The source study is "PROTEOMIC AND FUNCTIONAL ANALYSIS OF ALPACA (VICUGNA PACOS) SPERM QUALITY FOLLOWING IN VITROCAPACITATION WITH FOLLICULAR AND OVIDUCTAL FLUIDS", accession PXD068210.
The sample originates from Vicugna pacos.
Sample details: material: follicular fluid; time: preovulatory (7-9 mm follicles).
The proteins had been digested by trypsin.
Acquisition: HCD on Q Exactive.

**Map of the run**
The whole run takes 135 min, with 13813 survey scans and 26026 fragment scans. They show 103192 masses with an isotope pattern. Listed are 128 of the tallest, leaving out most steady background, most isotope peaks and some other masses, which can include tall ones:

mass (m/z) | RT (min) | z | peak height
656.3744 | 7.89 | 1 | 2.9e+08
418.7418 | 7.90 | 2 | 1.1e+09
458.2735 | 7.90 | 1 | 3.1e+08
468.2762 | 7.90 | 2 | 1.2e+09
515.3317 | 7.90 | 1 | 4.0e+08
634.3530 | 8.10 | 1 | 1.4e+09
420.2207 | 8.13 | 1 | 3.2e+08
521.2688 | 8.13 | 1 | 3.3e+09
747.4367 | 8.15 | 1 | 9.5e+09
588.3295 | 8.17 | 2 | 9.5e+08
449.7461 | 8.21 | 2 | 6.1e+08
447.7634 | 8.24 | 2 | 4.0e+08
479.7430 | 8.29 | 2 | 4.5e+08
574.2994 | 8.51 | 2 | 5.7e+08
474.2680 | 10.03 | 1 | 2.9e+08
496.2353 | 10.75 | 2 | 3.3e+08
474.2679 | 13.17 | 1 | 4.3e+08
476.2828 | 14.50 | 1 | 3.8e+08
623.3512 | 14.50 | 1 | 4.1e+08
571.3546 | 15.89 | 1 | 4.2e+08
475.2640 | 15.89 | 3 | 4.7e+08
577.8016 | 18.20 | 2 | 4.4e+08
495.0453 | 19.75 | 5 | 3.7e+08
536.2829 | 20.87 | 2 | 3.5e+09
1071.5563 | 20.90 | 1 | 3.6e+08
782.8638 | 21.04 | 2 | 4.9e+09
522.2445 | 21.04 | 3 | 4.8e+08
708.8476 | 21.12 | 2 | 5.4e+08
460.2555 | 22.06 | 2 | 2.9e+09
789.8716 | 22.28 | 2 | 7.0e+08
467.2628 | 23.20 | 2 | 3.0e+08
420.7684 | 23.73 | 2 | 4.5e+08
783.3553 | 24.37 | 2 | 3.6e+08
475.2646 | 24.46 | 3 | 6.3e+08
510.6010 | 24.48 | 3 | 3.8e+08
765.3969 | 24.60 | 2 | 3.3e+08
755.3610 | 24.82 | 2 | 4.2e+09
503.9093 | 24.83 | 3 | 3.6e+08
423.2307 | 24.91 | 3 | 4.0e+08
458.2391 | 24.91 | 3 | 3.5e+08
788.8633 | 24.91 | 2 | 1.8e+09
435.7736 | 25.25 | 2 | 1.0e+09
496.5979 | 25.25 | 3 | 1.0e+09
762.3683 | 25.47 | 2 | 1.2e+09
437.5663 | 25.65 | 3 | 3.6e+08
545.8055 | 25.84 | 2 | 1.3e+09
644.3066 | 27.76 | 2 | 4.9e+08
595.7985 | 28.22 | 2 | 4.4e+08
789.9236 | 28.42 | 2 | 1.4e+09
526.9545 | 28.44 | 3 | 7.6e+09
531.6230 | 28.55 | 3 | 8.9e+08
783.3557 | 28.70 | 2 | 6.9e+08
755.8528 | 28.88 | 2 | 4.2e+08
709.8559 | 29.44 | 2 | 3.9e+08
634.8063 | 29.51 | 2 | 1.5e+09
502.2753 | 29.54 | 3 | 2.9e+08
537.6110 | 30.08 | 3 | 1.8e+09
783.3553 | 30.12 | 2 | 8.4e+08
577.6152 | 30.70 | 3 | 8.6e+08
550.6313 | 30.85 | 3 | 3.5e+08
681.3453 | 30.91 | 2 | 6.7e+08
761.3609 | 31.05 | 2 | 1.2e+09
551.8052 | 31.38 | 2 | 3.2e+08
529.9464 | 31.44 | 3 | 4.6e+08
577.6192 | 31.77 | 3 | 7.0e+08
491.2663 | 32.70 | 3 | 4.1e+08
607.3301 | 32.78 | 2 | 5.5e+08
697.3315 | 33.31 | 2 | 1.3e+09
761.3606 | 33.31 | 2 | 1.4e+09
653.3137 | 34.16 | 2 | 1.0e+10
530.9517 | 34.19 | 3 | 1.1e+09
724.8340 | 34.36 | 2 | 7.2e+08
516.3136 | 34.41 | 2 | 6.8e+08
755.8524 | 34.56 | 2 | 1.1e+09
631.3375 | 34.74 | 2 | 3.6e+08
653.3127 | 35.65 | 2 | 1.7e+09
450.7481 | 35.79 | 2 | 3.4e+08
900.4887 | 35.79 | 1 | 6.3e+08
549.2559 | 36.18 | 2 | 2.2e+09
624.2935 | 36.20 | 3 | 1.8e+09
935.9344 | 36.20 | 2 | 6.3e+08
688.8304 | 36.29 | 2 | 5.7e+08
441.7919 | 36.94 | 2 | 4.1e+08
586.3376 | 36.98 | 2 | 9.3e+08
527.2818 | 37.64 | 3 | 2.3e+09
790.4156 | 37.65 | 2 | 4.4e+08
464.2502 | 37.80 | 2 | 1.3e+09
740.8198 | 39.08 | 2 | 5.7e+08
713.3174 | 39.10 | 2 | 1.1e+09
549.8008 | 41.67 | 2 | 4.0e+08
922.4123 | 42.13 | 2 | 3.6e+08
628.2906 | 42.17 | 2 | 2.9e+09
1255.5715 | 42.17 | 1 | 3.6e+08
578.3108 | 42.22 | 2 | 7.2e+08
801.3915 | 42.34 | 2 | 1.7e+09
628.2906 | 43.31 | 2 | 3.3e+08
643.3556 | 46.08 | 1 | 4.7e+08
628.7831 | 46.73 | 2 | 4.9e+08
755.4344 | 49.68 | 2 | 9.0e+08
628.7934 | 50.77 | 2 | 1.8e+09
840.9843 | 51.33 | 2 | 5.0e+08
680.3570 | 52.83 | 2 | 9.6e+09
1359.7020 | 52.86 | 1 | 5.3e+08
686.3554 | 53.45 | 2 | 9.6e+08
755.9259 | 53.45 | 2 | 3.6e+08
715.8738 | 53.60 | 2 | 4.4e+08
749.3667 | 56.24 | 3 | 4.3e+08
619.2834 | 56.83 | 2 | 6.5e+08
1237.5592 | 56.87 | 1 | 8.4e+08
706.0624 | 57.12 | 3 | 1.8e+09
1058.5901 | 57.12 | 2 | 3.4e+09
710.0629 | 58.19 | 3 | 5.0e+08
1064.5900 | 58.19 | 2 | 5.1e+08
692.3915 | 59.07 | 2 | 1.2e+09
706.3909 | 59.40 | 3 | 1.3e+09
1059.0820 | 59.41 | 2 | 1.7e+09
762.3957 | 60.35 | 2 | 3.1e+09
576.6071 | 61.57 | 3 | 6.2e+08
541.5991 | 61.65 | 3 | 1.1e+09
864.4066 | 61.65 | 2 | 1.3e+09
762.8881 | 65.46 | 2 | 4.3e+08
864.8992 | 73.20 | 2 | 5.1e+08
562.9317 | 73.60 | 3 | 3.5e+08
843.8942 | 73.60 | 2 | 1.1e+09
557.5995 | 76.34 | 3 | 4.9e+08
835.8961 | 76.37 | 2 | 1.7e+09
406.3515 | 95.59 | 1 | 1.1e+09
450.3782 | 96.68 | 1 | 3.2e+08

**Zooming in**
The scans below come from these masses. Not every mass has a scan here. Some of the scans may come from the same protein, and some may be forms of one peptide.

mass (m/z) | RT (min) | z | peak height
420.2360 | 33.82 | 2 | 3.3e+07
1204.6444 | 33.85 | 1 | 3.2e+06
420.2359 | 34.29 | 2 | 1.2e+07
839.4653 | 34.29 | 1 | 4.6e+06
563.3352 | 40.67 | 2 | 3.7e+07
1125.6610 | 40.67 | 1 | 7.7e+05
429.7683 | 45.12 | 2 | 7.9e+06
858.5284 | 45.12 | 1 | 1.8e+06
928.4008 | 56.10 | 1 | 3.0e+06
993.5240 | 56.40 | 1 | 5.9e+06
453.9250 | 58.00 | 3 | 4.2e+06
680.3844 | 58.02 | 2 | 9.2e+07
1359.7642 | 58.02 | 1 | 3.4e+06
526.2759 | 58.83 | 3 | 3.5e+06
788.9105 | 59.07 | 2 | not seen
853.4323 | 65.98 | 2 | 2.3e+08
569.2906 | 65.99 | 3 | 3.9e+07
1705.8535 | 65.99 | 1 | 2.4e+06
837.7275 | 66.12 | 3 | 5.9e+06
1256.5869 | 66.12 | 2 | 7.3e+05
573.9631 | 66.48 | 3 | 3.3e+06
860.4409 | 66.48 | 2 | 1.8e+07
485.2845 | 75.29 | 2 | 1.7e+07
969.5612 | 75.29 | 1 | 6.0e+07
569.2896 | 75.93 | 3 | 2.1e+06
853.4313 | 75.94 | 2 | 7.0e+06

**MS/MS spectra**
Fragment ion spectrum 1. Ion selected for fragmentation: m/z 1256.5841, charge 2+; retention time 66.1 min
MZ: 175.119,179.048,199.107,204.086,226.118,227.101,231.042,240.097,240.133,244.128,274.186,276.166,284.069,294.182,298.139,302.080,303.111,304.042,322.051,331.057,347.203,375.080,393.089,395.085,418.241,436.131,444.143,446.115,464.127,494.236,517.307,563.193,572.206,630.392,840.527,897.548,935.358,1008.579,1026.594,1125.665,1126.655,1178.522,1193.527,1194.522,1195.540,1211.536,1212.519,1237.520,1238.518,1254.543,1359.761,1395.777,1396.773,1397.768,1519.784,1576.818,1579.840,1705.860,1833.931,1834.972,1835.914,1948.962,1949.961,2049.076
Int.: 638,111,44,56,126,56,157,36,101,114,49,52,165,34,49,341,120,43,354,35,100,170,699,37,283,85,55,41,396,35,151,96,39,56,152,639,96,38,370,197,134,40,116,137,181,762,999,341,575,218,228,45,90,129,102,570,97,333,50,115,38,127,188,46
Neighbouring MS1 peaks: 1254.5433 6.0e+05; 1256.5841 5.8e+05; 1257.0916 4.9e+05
Assigned peaks:
y_1: 175.119
int(AAT-H2O): 226.118
int(AAT): 244.128
y_2: 276.166
int(C[Carbamidomethyl]AA): 303.111
y_3: 347.203
y_4: 418.241
y_5: 517.307
y_6: 630.392
y_8: 840.527
y_9: 897.548
y_10-H2O: 1008.579
y_10: 1026.594
y_11: 1125.665
y_13: 1359.761
y_14: 1519.784
y_15: 1576.818
y_16: 1705.860
y_17: 1833.931
y_18: 1948.962
y_18 13C: 1949.961
Proposed sequence: C[Carbamidomethyl]C[Carbamidomethyl]AAVDKEGC[Carbamidomethyl]FSVEGPLLVAATR picked at isotope +2, probability 90%
From: Albumin (ALB, A0A6I9IHM8)

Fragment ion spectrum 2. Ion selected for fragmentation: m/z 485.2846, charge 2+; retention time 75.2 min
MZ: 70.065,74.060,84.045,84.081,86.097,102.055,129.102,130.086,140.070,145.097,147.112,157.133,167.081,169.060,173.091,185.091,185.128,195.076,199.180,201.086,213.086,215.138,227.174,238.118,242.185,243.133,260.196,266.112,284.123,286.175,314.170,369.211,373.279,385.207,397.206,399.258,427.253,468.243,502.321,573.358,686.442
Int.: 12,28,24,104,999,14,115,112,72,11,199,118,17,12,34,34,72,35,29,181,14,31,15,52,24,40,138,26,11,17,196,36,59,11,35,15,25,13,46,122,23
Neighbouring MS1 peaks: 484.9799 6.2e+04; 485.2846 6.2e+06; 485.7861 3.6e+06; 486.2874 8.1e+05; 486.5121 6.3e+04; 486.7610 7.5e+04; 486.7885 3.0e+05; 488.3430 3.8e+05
Assigned peaks:
T immonium: 74.060
a_1: 84.045
K-NH3 immonium: 84.081
L/I immonium: 86.097
E immonium: 102.055
y_1-H2O: 129.102
y_1-NH3: 130.086
int(TA-CO): 145.097
y_1: 147.112
int(AL-CO): 157.133
int(TA): 173.091
a_2: 185.091
int(AL): 185.128
b_2-H2O: 195.076
int(LL-CO): 199.180
int(AE): 201.086
b_2: 213.086
int(EL-CO): 215.138
int(LL): 227.174
y_2-H2O: 242.185
int(EL): 243.133
y_2: 260.196
b_3-H2O: 266.112
b_3: 284.123
int(TAL): 286.175
int(LAE): 314.170
a_4: 369.211
y_3: 373.279
int(ALAE): 385.207
b_4: 397.206
int(LAEL): 427.253
b_5: 468.243
y_4: 502.321
y_5: 573.358
y_6: 686.442
Proposed sequence: [Gln->pyro-Glu]-QTALAELLK, probability 99%
From: Albumin (ALB, A0A6I9IHM8)

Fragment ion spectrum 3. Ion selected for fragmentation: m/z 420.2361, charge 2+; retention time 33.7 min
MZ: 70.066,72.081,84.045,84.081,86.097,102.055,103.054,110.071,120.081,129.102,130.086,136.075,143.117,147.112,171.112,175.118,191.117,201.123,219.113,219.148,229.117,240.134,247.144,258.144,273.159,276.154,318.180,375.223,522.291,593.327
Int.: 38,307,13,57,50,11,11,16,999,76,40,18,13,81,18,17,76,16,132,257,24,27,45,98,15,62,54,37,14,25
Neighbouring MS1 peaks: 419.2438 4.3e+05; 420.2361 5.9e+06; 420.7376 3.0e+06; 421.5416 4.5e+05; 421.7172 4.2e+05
Assigned peaks:
V immonium: 72.081
E-H2O immonium: 84.045
K-NH3 immonium: 84.081
E immonium: 102.055
F immonium: 120.081
y_1-H2O: 129.102
y_1-NH3: 130.086
int(VA-CO): 143.117
y_1: 147.112
int(VA): 171.112
int(AF-CO): 191.117
int(VE-CO): 201.123
int(AF): 219.113
a_2: 219.148
int(VE): 229.117
b_2: 247.144
y_2-H2O: 258.144
y_2: 276.154
b_3: 318.180
y_3: 375.223
y_4: 522.291
y_5: 593.327
Proposed sequence: FVAFVEK, probability 99%
From: Albumin (ALB, A0A6I9IHM8)

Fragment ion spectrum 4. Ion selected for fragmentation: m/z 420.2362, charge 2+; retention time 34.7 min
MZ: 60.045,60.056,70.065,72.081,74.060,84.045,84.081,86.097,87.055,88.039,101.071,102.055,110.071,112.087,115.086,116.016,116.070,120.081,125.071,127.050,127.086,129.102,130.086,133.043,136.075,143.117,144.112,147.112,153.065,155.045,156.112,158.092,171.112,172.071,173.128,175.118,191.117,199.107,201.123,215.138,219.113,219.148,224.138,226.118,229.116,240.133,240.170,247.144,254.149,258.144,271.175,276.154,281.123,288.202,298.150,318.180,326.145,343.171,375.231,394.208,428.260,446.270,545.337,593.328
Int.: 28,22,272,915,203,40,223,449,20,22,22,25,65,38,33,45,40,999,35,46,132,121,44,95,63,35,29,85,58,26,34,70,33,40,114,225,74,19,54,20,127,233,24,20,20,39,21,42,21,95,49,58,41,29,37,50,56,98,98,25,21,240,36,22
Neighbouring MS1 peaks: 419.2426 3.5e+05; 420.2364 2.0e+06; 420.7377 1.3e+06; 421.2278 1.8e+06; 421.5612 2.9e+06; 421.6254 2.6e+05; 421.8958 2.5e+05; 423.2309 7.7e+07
The same precursor as scan 3. The peaks in common include that scan's b_2, b_3, y_1, y_2 and y_5.
Assigned peaks:
V immonium: 72.081
E-H2O immonium: 84.045
K-NH3 immonium: 84.081
E immonium: 102.055
F immonium: 120.081
y_1-H2O: 129.102
y_1-NH3: 130.086
int(VA-CO): 143.117
y_1: 147.112
int(VA): 171.112
int(AF-CO): 191.117
int(VE-CO): 201.123
int(AF): 219.113
a_2: 219.148
int(VE): 229.116
b_2: 247.144
y_2-H2O: 258.144
y_2: 276.154
b_3: 318.180
y_5: 593.328
Proposed sequence: FVAFVEK, probability 95%
From: Albumin (ALB, A0A6I9IHM8)

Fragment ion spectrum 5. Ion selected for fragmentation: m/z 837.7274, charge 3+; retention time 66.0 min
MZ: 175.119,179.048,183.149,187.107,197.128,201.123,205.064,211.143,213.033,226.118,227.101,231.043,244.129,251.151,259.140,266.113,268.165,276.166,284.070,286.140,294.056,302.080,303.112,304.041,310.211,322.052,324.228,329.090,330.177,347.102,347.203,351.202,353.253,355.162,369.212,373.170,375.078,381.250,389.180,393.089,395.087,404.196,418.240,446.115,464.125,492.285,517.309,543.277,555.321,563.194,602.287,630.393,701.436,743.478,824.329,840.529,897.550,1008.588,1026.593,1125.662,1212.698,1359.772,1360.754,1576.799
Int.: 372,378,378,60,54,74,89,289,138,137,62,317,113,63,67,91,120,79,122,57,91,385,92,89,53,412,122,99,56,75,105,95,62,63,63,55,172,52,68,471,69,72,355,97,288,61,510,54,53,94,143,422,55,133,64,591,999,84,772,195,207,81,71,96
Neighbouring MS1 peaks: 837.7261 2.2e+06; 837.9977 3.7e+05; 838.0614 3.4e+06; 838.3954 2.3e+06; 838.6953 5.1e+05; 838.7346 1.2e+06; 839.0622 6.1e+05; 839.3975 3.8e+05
Assigned peaks:
y_1: 175.119
int(PL-CO): 183.149
int(SV): 187.107
int(PL): 211.143
int(DK): 244.129
y_2-NH3: 259.140
int(GPL): 268.165
y_2: 276.166
int(AVD): 286.140
int(C[Carbamidomethyl]AA): 303.112
int(PLL): 324.228
int(EGC[Carbamidomethyl]-H2O): 329.090
y_3-NH3: 330.177
int(EGC[Carbamidomethyl]): 347.102
y_3: 347.203
int(DKE-H2O): 355.162
int(DKE): 373.170
int(GPLL): 381.250
y_4: 418.240
y_5: 517.309
y_6: 630.393
y_7: 743.478
y_8: 840.529
y_9: 897.550
y_10-H2O: 1008.588
y_10: 1026.593
y_11: 1125.662
y_12: 1212.698
y_13: 1359.772
y_15: 1576.799
Proposed sequence: C[Carbamidomethyl]C[Carbamidomethyl]AAVDKEGC[Carbamidomethyl]FSVEGPLLVAATR picked at isotope +1, probability 90%
From: Albumin (ALB, A0A6I9IHM8)

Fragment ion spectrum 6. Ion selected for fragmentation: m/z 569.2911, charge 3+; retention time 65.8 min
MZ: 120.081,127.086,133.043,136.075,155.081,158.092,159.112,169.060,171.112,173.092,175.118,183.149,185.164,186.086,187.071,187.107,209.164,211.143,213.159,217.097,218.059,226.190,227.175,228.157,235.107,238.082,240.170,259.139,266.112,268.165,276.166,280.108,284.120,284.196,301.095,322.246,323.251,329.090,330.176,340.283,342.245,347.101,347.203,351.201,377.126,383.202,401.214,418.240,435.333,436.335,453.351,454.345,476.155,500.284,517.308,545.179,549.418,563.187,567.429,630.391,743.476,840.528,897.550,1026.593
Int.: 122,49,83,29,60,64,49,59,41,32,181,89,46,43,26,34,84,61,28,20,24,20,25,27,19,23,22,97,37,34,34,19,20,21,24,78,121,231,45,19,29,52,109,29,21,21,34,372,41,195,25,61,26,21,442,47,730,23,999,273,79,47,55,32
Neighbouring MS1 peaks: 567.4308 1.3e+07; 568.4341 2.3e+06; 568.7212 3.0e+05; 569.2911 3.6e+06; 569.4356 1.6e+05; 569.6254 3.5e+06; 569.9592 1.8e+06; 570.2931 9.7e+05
Assigned peaks:
F immonium: 120.081
int(GP-CO): 127.086
C(cam) immonium: 133.043
int(GP): 155.081
y_1-NH3: 158.092
int(SV-CO): 159.112
b_2-H2O: 169.060
int(VA): 171.112
int(AT): 173.092
y_1: 175.118
int(PL-CO): 183.149
int(LV-CO): 185.164
b_2: 187.071
int(SV): 187.107
int(PL): 211.143
int(LV): 213.159
int(FS-H2O): 217.097
int(GC[Carbamidomethyl]): 218.059
int(LL): 227.175
int(FS): 235.107
y_2-NH3: 259.139
int(GPL): 268.165
y_2: 276.166
int(LVA): 284.196
b_3-H2O: 329.090
y_3-NH3: 330.176
b_3: 347.101
y_3: 347.203
y_4-NH3: 401.214
y_4: 418.240
b_4-H2O: 476.155
y_5-NH3: 500.284
y_5: 517.308
b_5-H2O: 563.187
y_6: 630.391
y_7: 743.476
y_8: 840.528
y_9: 897.550
y_10: 1026.593
Proposed sequence: EGC[Carbamidomethyl]FSVEGPLLVAATR, probability 99%
From: Albumin (ALB, A0A6I9IHM8)

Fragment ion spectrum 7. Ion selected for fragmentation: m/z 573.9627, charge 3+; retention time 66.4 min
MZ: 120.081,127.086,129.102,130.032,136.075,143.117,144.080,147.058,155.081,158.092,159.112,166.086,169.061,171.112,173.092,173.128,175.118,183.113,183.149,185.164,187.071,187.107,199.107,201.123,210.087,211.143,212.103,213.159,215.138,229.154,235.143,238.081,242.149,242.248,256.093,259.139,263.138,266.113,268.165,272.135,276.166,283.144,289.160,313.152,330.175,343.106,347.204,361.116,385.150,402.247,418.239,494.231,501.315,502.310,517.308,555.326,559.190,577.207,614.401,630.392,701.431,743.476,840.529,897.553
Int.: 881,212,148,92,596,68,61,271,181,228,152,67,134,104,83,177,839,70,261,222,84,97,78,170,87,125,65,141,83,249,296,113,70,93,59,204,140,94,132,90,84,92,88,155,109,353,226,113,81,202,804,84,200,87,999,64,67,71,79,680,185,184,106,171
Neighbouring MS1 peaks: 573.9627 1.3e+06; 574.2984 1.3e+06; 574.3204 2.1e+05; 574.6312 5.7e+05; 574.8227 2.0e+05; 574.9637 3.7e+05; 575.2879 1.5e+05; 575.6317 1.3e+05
Against scan 6, this peptide measures about 14.01 Da heavier. The peaks in common include that scan's y_2, y_3, y_4, y_5, y_6, y_7, y_8 and y_9. Shifted by that mass: that scan's b_3 to 361.116.
Assigned peaks:
F immonium: 120.081
int(GP-CO): 127.086
int(VA-CO): 143.117
int(GP): 155.081
y_1-NH3: 158.092
int(SV-CO): 159.112
b_2-H2O: 169.061
int(VA): 171.112
int(AT): 173.092
y_1: 175.118
int(PL-CO): 183.149
int(LV-CO): 185.164
b_2: 187.071
int(SV): 187.107
int(PL): 211.143
int(LV): 213.159
int(VAA): 242.149
y_2-NH3: 259.139
int(GPL): 268.165
y_2: 276.166
y_3-NH3: 330.175
b_3-H2O: 343.106
y_3: 347.204
b_3: 361.116
y_4: 418.239
y_5: 517.308
b_5-H2O: 577.207
y_6: 630.392
y_7: 743.476
y_8: 840.529
y_9: 897.553
Proposed sequence: EGC[Propionamide]FSVEGPLLVAATR, probability 90%
From: Albumin (ALB, A0A6I9IHM8)

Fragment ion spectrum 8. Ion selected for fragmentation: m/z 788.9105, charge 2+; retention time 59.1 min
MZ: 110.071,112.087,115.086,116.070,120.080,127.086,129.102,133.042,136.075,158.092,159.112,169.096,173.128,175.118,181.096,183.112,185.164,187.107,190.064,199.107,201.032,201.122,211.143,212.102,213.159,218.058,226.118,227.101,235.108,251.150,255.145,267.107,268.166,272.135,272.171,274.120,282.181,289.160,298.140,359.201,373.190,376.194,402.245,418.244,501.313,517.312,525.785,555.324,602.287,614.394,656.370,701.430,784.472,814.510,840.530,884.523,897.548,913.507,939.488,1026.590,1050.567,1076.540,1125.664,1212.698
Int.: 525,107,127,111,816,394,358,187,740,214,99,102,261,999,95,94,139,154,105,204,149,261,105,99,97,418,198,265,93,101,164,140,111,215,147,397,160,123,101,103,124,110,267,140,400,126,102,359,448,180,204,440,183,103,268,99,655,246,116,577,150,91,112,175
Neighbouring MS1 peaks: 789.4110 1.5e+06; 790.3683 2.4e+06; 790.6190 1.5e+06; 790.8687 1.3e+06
Against scan 6, the neutral mass is about 129.05 Da lighter. The peaks in common include that scan's y_1, y_4, y_5, y_8, y_9 and y_10. Moved by the same mass: scan 6's b_3 to 218.058 (b_2 here).
Assigned peaks:
R-NH3 immonium: 112.087
F immonium: 120.080
C(cam) immonium: 133.042
y_1-NH3: 158.092
y_1: 175.118
a_2: 190.064
b_2: 218.058
int(GPL): 268.166
y_4: 418.244
y_5: 517.312
y_8: 840.530
y_9: 897.548
y_10: 1026.590
y_11: 1125.664
y_12: 1212.698
Proposed sequence: GC[Carbamidomethyl]FSVEGPLLVAATR, probability 99%
From: Albumin (ALB, A0A6I9IHM8)

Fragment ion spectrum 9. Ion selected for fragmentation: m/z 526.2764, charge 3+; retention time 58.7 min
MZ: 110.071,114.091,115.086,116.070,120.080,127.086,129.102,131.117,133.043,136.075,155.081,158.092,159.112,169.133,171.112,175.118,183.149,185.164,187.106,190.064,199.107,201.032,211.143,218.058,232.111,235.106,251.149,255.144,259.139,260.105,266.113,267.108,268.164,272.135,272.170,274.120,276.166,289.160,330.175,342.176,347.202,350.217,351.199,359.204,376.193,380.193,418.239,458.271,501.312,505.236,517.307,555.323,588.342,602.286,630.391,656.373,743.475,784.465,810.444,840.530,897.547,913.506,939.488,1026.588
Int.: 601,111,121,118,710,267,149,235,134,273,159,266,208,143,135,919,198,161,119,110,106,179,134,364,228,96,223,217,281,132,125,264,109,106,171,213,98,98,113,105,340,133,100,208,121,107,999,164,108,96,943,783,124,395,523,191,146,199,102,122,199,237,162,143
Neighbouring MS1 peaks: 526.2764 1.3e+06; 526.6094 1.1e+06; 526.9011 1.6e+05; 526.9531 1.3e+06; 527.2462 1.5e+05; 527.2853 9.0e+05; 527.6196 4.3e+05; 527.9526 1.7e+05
The same neutral mass as scan 8, in a different charge state and at about the same time. Recurring here: that scan's b_2, y_1, y_4, y_5, y_8, y_9 and y_10.
Assigned peaks:
F immonium: 120.080
int(GP-CO): 127.086
C(cam) immonium: 133.043
int(GP): 155.081
y_1-NH3: 158.092
int(SV-CO): 159.112
int(VA): 171.112
y_1: 175.118
int(PL-CO): 183.149
int(SV): 187.106
a_2: 190.064
int(PL): 211.143
b_2: 218.058
int(FS): 235.106
y_2-NH3: 259.139
int(GPL): 268.164
y_2: 276.166
y_3-NH3: 330.175
y_3: 347.202
y_4: 418.239
y_5: 517.307
y_6: 630.391
y_7: 743.475
y_8: 840.530
y_9: 897.547
y_10: 1026.588
Proposed sequence: GC[Carbamidomethyl]FSVEGPLLVAATR, probability 99%
From: Albumin (ALB, A0A6I9IHM8)

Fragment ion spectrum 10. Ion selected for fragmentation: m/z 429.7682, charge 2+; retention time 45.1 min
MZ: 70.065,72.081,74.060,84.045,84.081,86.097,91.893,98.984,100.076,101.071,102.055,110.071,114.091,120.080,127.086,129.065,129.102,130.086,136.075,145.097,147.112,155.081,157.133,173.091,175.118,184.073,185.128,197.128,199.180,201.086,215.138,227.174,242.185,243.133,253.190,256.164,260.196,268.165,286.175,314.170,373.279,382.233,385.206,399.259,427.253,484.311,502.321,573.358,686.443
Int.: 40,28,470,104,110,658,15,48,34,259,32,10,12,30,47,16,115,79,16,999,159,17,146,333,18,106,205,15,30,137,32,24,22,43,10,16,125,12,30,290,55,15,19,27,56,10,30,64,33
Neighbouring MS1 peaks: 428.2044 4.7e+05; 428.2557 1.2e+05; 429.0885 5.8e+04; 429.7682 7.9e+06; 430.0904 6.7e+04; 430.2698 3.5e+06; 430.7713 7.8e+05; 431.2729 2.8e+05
Compared with scan 2, the neutral mass is about 111.03 Da lighter. The peaks in common include that scan's y_1, y_2, y_3, y_4, y_5 and y_6. Moved by the same mass: that scan's b_3 to 173.091 (b_2 here), b_4 to 286.175 (b_3 here).
Assigned peaks:
a_1: 74.060
E-H2O immonium: 84.045
K-NH3 immonium: 84.081
L/I immonium: 86.097
E immonium: 102.055
y_1-H2O: 129.102
y_1-NH3: 130.086
a_2: 145.097
y_1: 147.112
b_2-H2O: 155.081
int(AL-CO): 157.133
b_2: 173.091
int(AL): 185.128
int(LL-CO): 199.180
int(AE): 201.086
int(EL-CO): 215.138
int(LL): 227.174
y_2-H2O: 242.185
int(EL): 243.133
int(ALA): 256.164
y_2: 260.196
b_3-H2O: 268.165
b_3: 286.175
int(LAE): 314.170
y_3: 373.279
int(ALAE): 385.206
int(LAEL): 427.253
y_4-H2O: 484.311
y_4: 502.321
y_5: 573.358
y_6: 686.443
Proposed sequence: TALAELLK, probability 99%
From: Albumin (ALB, A0A6I9IHM8)

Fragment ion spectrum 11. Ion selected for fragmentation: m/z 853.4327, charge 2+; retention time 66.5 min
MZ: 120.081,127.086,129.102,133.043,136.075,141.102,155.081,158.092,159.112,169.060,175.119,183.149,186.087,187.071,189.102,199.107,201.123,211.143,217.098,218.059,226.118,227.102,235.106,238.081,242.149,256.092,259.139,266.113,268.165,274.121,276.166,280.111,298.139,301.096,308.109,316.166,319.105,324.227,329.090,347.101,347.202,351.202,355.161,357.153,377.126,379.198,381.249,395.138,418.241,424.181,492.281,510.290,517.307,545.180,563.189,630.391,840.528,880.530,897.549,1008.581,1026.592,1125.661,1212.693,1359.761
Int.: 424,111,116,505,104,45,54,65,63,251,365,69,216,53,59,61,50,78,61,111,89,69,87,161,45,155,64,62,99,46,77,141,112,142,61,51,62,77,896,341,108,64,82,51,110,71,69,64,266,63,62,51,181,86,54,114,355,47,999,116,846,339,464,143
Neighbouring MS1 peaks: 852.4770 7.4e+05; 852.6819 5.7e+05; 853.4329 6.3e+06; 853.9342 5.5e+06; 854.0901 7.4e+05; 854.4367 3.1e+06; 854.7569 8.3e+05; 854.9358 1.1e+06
The same neutral mass as scan 6, in a different charge state. Shared peaks include that scan's y_2, y_3, y_4, y_5, y_6, y_8, y_9 and y_10.
Assigned peaks:
F immonium: 120.081
int(GP-CO): 127.086
C(cam) immonium: 133.043
int(GP): 155.081
y_1-NH3: 158.092
b_2-H2O: 169.060
y_1: 175.119
int(PL-CO): 183.149
b_2: 187.071
int(PL): 211.143
int(FS-H2O): 217.098
int(GC[Carbamidomethyl]): 218.059
int(FS): 235.106
int(VAA): 242.149
y_2-NH3: 259.139
int(GPL): 268.165
y_2: 276.166
a_3: 319.105
int(PLL): 324.227
b_3-H2O: 329.090
b_3: 347.101
y_3: 347.202
int(C[Carbamidomethyl]FS-H2O): 377.126
int(GPLL): 381.249
int(C[Carbamidomethyl]FS): 395.138
y_4: 418.241
y_5: 517.307
b_5-H2O: 563.189
y_6: 630.391
y_8: 840.528
y_9-NH3: 880.530
y_9: 897.549
y_10-H2O: 1008.581
y_10: 1026.592
y_11: 1125.661
y_12: 1212.693
y_13: 1359.761
Proposed sequence: EGC[Carbamidomethyl]FSVEGPLLVAATR, probability 99%
From: Albumin (ALB, A0A6I9IHM8)

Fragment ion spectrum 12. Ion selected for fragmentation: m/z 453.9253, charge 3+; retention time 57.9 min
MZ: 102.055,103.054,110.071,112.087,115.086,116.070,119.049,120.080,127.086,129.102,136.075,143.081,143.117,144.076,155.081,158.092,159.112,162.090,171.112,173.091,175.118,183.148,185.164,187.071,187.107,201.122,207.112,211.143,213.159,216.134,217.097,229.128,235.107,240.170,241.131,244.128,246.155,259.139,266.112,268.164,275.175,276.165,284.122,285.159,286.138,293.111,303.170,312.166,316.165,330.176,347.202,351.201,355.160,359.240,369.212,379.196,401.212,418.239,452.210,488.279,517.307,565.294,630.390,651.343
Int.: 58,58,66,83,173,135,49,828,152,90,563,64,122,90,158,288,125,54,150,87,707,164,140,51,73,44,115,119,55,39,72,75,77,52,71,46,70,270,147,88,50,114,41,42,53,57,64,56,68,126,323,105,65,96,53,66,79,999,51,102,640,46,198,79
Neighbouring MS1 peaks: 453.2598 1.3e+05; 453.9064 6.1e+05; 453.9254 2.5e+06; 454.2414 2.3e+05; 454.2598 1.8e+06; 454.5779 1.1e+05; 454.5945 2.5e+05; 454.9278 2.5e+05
Relative to scan 8, the neutral mass is about 217.05 Da lighter. The peaks in common include scan 8's y_1, y_4 and y_5.
Assigned peaks:
E immonium: 102.055
R-NH3 immonium: 112.087
int(AA-CO): 115.086
F immonium: 120.080
int(GP-CO): 127.086
int(AA): 143.081
int(VA-CO): 143.117
int(GP): 155.081
y_1-NH3: 158.092
int(SV-CO): 159.112
int(VA): 171.112
int(AT): 173.091
y_1: 175.118
int(PL-CO): 183.148
int(LV-CO): 185.164
int(EG): 187.071
int(SV): 187.107
a_2: 207.112
int(PL): 211.143
int(LV): 213.159
b_2-H2O: 217.097
b_2: 235.107
int(AAT): 244.128
y_2-NH3: 259.139
int(EGP-H2O): 266.112
int(GPL): 268.164
y_2: 276.165
int(EGP): 284.122
int(VEG): 286.138
b_3-H2O: 316.165
y_3-NH3: 330.176
y_3: 347.202
y_4-NH3: 401.212
y_4: 418.239
y_5: 517.307
y_6: 630.390
Proposed sequence: FSVEGPLLVAATR, probability 99%
From: Albumin (ALB, A0A6I9IHM8)

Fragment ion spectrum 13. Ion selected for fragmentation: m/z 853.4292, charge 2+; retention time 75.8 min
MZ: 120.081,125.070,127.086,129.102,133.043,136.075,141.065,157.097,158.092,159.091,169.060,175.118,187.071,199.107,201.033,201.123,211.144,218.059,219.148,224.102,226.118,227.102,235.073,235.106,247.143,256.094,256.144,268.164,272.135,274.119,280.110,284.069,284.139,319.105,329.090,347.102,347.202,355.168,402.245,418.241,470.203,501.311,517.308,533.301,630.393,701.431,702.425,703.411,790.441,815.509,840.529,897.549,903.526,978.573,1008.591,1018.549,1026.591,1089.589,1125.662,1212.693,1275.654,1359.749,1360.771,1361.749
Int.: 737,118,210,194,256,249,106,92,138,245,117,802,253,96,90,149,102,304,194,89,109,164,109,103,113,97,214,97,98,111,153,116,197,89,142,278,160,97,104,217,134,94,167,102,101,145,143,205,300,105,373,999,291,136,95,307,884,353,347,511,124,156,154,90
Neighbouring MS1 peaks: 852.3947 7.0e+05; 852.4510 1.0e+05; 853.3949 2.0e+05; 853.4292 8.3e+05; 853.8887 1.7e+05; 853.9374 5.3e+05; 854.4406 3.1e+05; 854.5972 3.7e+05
Same precursor as scan 11, but 9 min later. The peaks in common include that scan's y_5, y_6, y_8, y_9, y_10, y_11, y_12 and y_13.
Assigned peaks:
F immonium: 120.081
C(cam) immonium: 133.043
y_1-NH3: 158.092
b_2-H2O: 169.060
y_1: 175.118
b_2: 187.071
int(PL): 211.144
int(GC[Carbamidomethyl]): 218.059
int(FS): 235.106
int(GPL): 268.164
a_3: 319.105
b_3-H2O: 329.090
b_3: 347.102
y_3: 347.202
y_4: 418.241
y_5: 517.308
y_6: 630.393
y_8: 840.529
y_9: 897.549
y_10-H2O: 1008.591
y_10: 1026.591
y_11: 1125.662
y_12: 1212.693
y_13: 1359.749
Proposed sequence: EGC[Carbamidomethyl]FSVEGPLLVAATR, probability 99%
From: Albumin (ALB, A0A6I9IHM8)

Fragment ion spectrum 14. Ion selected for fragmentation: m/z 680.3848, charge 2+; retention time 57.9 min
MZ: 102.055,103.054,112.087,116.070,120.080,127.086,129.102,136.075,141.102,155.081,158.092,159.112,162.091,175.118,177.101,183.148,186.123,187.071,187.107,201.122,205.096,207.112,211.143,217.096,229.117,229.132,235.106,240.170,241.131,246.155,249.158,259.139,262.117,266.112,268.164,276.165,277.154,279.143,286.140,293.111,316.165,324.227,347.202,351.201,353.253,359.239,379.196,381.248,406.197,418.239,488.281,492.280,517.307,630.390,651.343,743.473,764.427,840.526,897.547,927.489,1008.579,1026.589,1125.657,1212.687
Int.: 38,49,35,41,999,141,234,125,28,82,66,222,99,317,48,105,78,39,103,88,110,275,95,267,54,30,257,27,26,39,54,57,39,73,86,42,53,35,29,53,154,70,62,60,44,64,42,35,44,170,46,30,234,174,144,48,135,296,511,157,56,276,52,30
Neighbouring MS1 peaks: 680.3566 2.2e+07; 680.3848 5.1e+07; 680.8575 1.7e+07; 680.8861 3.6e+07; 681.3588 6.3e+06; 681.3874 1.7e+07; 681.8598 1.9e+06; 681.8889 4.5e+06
Same neutral mass as scan 12, at another charge and at about the same time. The peaks in common include that scan's b_2, y_1, y_2, y_3, y_4, y_5 and y_6.
Assigned peaks:
E immonium: 102.055
R-NH3 immonium: 112.087
F immonium: 120.080
int(GP-CO): 127.086
int(GP): 155.081
y_1-NH3: 158.092
int(SV-CO): 159.112
y_1: 175.118
int(PL-CO): 183.148
int(EG): 187.071
int(SV): 187.107
int(VE-CO): 201.122
a_2: 207.112
int(PL): 211.143
b_2-H2O: 217.096
int(VE): 229.117
b_2: 235.106
y_2-NH3: 259.139
int(GPL): 268.164
y_2: 276.165
int(VEG): 286.140
b_3-H2O: 316.165
int(PLL): 324.227
y_3: 347.202
int(GPLL): 381.248
y_4: 418.239
y_5: 517.307
y_6: 630.390
y_7: 743.473
y_8: 840.526
y_9: 897.547
y_10-H2O: 1008.579
y_10: 1026.589
y_11: 1125.657
y_12: 1212.687
Proposed sequence: FSVEGPLLVAATR, probability 99%
From: Albumin (ALB, A0A6I9IHM8)

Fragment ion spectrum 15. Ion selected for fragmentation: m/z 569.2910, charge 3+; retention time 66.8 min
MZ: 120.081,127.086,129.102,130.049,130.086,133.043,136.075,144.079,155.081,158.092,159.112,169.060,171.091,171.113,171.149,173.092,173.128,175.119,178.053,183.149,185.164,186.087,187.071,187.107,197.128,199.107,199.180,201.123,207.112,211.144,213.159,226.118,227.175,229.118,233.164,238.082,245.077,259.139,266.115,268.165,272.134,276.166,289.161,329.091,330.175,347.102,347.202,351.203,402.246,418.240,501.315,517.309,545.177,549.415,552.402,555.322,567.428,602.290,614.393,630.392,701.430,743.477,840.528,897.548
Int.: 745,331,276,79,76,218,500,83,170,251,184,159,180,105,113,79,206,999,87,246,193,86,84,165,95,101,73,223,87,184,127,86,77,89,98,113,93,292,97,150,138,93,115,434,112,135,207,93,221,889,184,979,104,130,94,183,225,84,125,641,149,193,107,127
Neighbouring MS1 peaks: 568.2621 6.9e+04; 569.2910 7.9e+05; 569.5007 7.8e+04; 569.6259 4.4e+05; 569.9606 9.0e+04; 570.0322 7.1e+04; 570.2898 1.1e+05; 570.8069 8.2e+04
Same precursor as scan 6. Recurring here: scan 6's y_2, y_3, y_4, y_5, y_6, y_7, y_8 and y_9.
Assigned peaks:
F immonium: 120.081
int(GP-CO): 127.086
C(cam) immonium: 133.043
int(GP): 155.081
y_1-NH3: 158.092
int(SV-CO): 159.112
b_2-H2O: 169.060
int(VA): 171.113
int(AT): 173.092
y_1: 175.119
int(PL-CO): 183.149
int(LV-CO): 185.164
b_2: 187.071
int(SV): 187.107
int(LL-CO): 199.180
int(VE-CO): 201.123
int(PL): 211.144
int(LV): 213.159
int(LL): 227.175
int(VE): 229.118
y_2-NH3: 259.139
int(GPL): 268.165
y_2: 276.166
b_3-H2O: 329.091
y_3-NH3: 330.175
b_3: 347.102
y_3: 347.202
y_4: 418.240
y_5: 517.309
y_6: 630.392
y_7: 743.477
y_8: 840.528
y_9: 897.548
Proposed sequence: EGC[Carbamidomethyl]FSVEGPLLVAATR, probability 99%
From: Albumin (ALB, A0A6I9IHM8)

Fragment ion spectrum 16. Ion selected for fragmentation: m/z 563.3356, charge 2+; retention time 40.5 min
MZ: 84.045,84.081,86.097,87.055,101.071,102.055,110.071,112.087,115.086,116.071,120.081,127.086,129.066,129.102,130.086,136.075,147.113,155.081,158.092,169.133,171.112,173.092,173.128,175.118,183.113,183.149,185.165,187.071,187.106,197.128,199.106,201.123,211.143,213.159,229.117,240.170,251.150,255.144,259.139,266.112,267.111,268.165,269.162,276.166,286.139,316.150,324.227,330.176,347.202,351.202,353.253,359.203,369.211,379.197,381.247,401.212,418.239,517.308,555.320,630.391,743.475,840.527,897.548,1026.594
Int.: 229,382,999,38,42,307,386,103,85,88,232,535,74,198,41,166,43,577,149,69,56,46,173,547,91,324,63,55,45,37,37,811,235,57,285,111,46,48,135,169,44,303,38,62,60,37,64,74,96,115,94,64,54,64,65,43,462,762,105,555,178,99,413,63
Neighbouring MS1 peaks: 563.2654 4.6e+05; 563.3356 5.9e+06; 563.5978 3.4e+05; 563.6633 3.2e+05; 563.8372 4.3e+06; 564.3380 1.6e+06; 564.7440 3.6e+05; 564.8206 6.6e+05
Compared with scan 12, this peptide measures about 234.10 Da lighter. Shared peaks include that scan's y_1, y_2, y_3, y_4, y_5 and y_6.
Assigned peaks:
E-H2O immonium: 84.045
L/I immonium: 86.097
E immonium: 102.055
R-NH3 immonium: 112.087
int(GP-CO): 127.086
int(GP): 155.081
y_1-NH3: 158.092
int(VA): 171.112
int(AT): 173.092
y_1: 175.118
int(PL-CO): 183.149
int(LV-CO): 185.165
int(EG): 187.071
a_2: 201.123
int(PL): 211.143
int(LV): 213.159
b_2: 229.117
y_2-NH3: 259.139
int(GPL): 268.165
y_2: 276.166
b_3: 286.139
int(PLL): 324.227
y_3-NH3: 330.176
y_3: 347.202
int(GPLL): 381.247
y_4-NH3: 401.212
y_4: 418.239
y_5: 517.308
y_6: 630.391
y_7: 743.475
y_8: 840.527
y_9: 897.548
y_10: 1026.594
Proposed sequence: VEGPLLVAATR, probability 99%
From: Albumin (ALB, A0A6I9IHM8)

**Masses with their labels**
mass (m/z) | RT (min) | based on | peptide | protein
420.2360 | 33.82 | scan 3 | FVAFVEK | ALB
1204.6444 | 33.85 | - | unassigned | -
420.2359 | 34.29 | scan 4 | FVAFVEK | ALB
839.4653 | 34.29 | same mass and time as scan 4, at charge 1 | FVAFVEK | ALB
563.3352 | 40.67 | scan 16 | VEGPLLVAATR | ALB
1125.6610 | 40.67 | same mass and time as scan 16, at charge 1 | VEGPLLVAATR | ALB
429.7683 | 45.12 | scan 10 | TALAELLK | ALB
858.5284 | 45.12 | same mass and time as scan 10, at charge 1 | TALAELLK | ALB
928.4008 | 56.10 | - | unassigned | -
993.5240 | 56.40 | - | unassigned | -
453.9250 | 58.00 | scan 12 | FSVEGPLLVAATR | ALB
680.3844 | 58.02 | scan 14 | FSVEGPLLVAATR | ALB
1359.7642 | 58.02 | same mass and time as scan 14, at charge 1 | FSVEGPLLVAATR | ALB
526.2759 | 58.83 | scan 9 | GC[Carbamidomethyl]FSVEGPLLVAATR | ALB
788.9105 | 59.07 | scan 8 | GC[Carbamidomethyl]FSVEGPLLVAATR | ALB
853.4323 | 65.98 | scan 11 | EGC[Carbamidomethyl]FSVEGPLLVAATR | ALB
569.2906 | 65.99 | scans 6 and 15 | EGC[Carbamidomethyl]FSVEGPLLVAATR | ALB
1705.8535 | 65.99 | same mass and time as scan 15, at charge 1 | EGC[Carbamidomethyl]FSVEGPLLVAATR | ALB
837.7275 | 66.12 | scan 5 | C[Carbamidomethyl]C[Carbamidomethyl]AAVDKEGC[Carbamidomethyl]FSVEGPLLVAATR picked at isotope +1 | ALB
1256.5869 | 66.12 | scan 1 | C[Carbamidomethyl]C[Carbamidomethyl]AAVDKEGC[Carbamidomethyl]FSVEGPLLVAATR picked at isotope +2 | ALB
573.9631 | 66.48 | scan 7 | EGC[Propionamide]FSVEGPLLVAATR | ALB
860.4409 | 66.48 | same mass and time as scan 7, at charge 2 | EGC[Propionamide]FSVEGPLLVAATR | ALB
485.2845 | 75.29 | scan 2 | [Gln->pyro-Glu]-QTALAELLK | ALB
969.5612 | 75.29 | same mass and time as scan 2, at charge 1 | [Gln->pyro-Glu]-QTALAELLK | ALB
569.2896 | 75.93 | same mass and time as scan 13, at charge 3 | EGC[Carbamidomethyl]FSVEGPLLVAATR | ALB
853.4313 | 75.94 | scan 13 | EGC[Carbamidomethyl]FSVEGPLLVAATR | ALB

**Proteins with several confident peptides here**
- Scans 1, 2, 3, 4, 5, 6, 7, 8, 9, 10, 11, 12, 13, 14, 15 and 16: 8 peptides of Albumin (ALB, A0A6I9IHM8). These scans cover residues 549-557 and 574-603 of its 607 residues.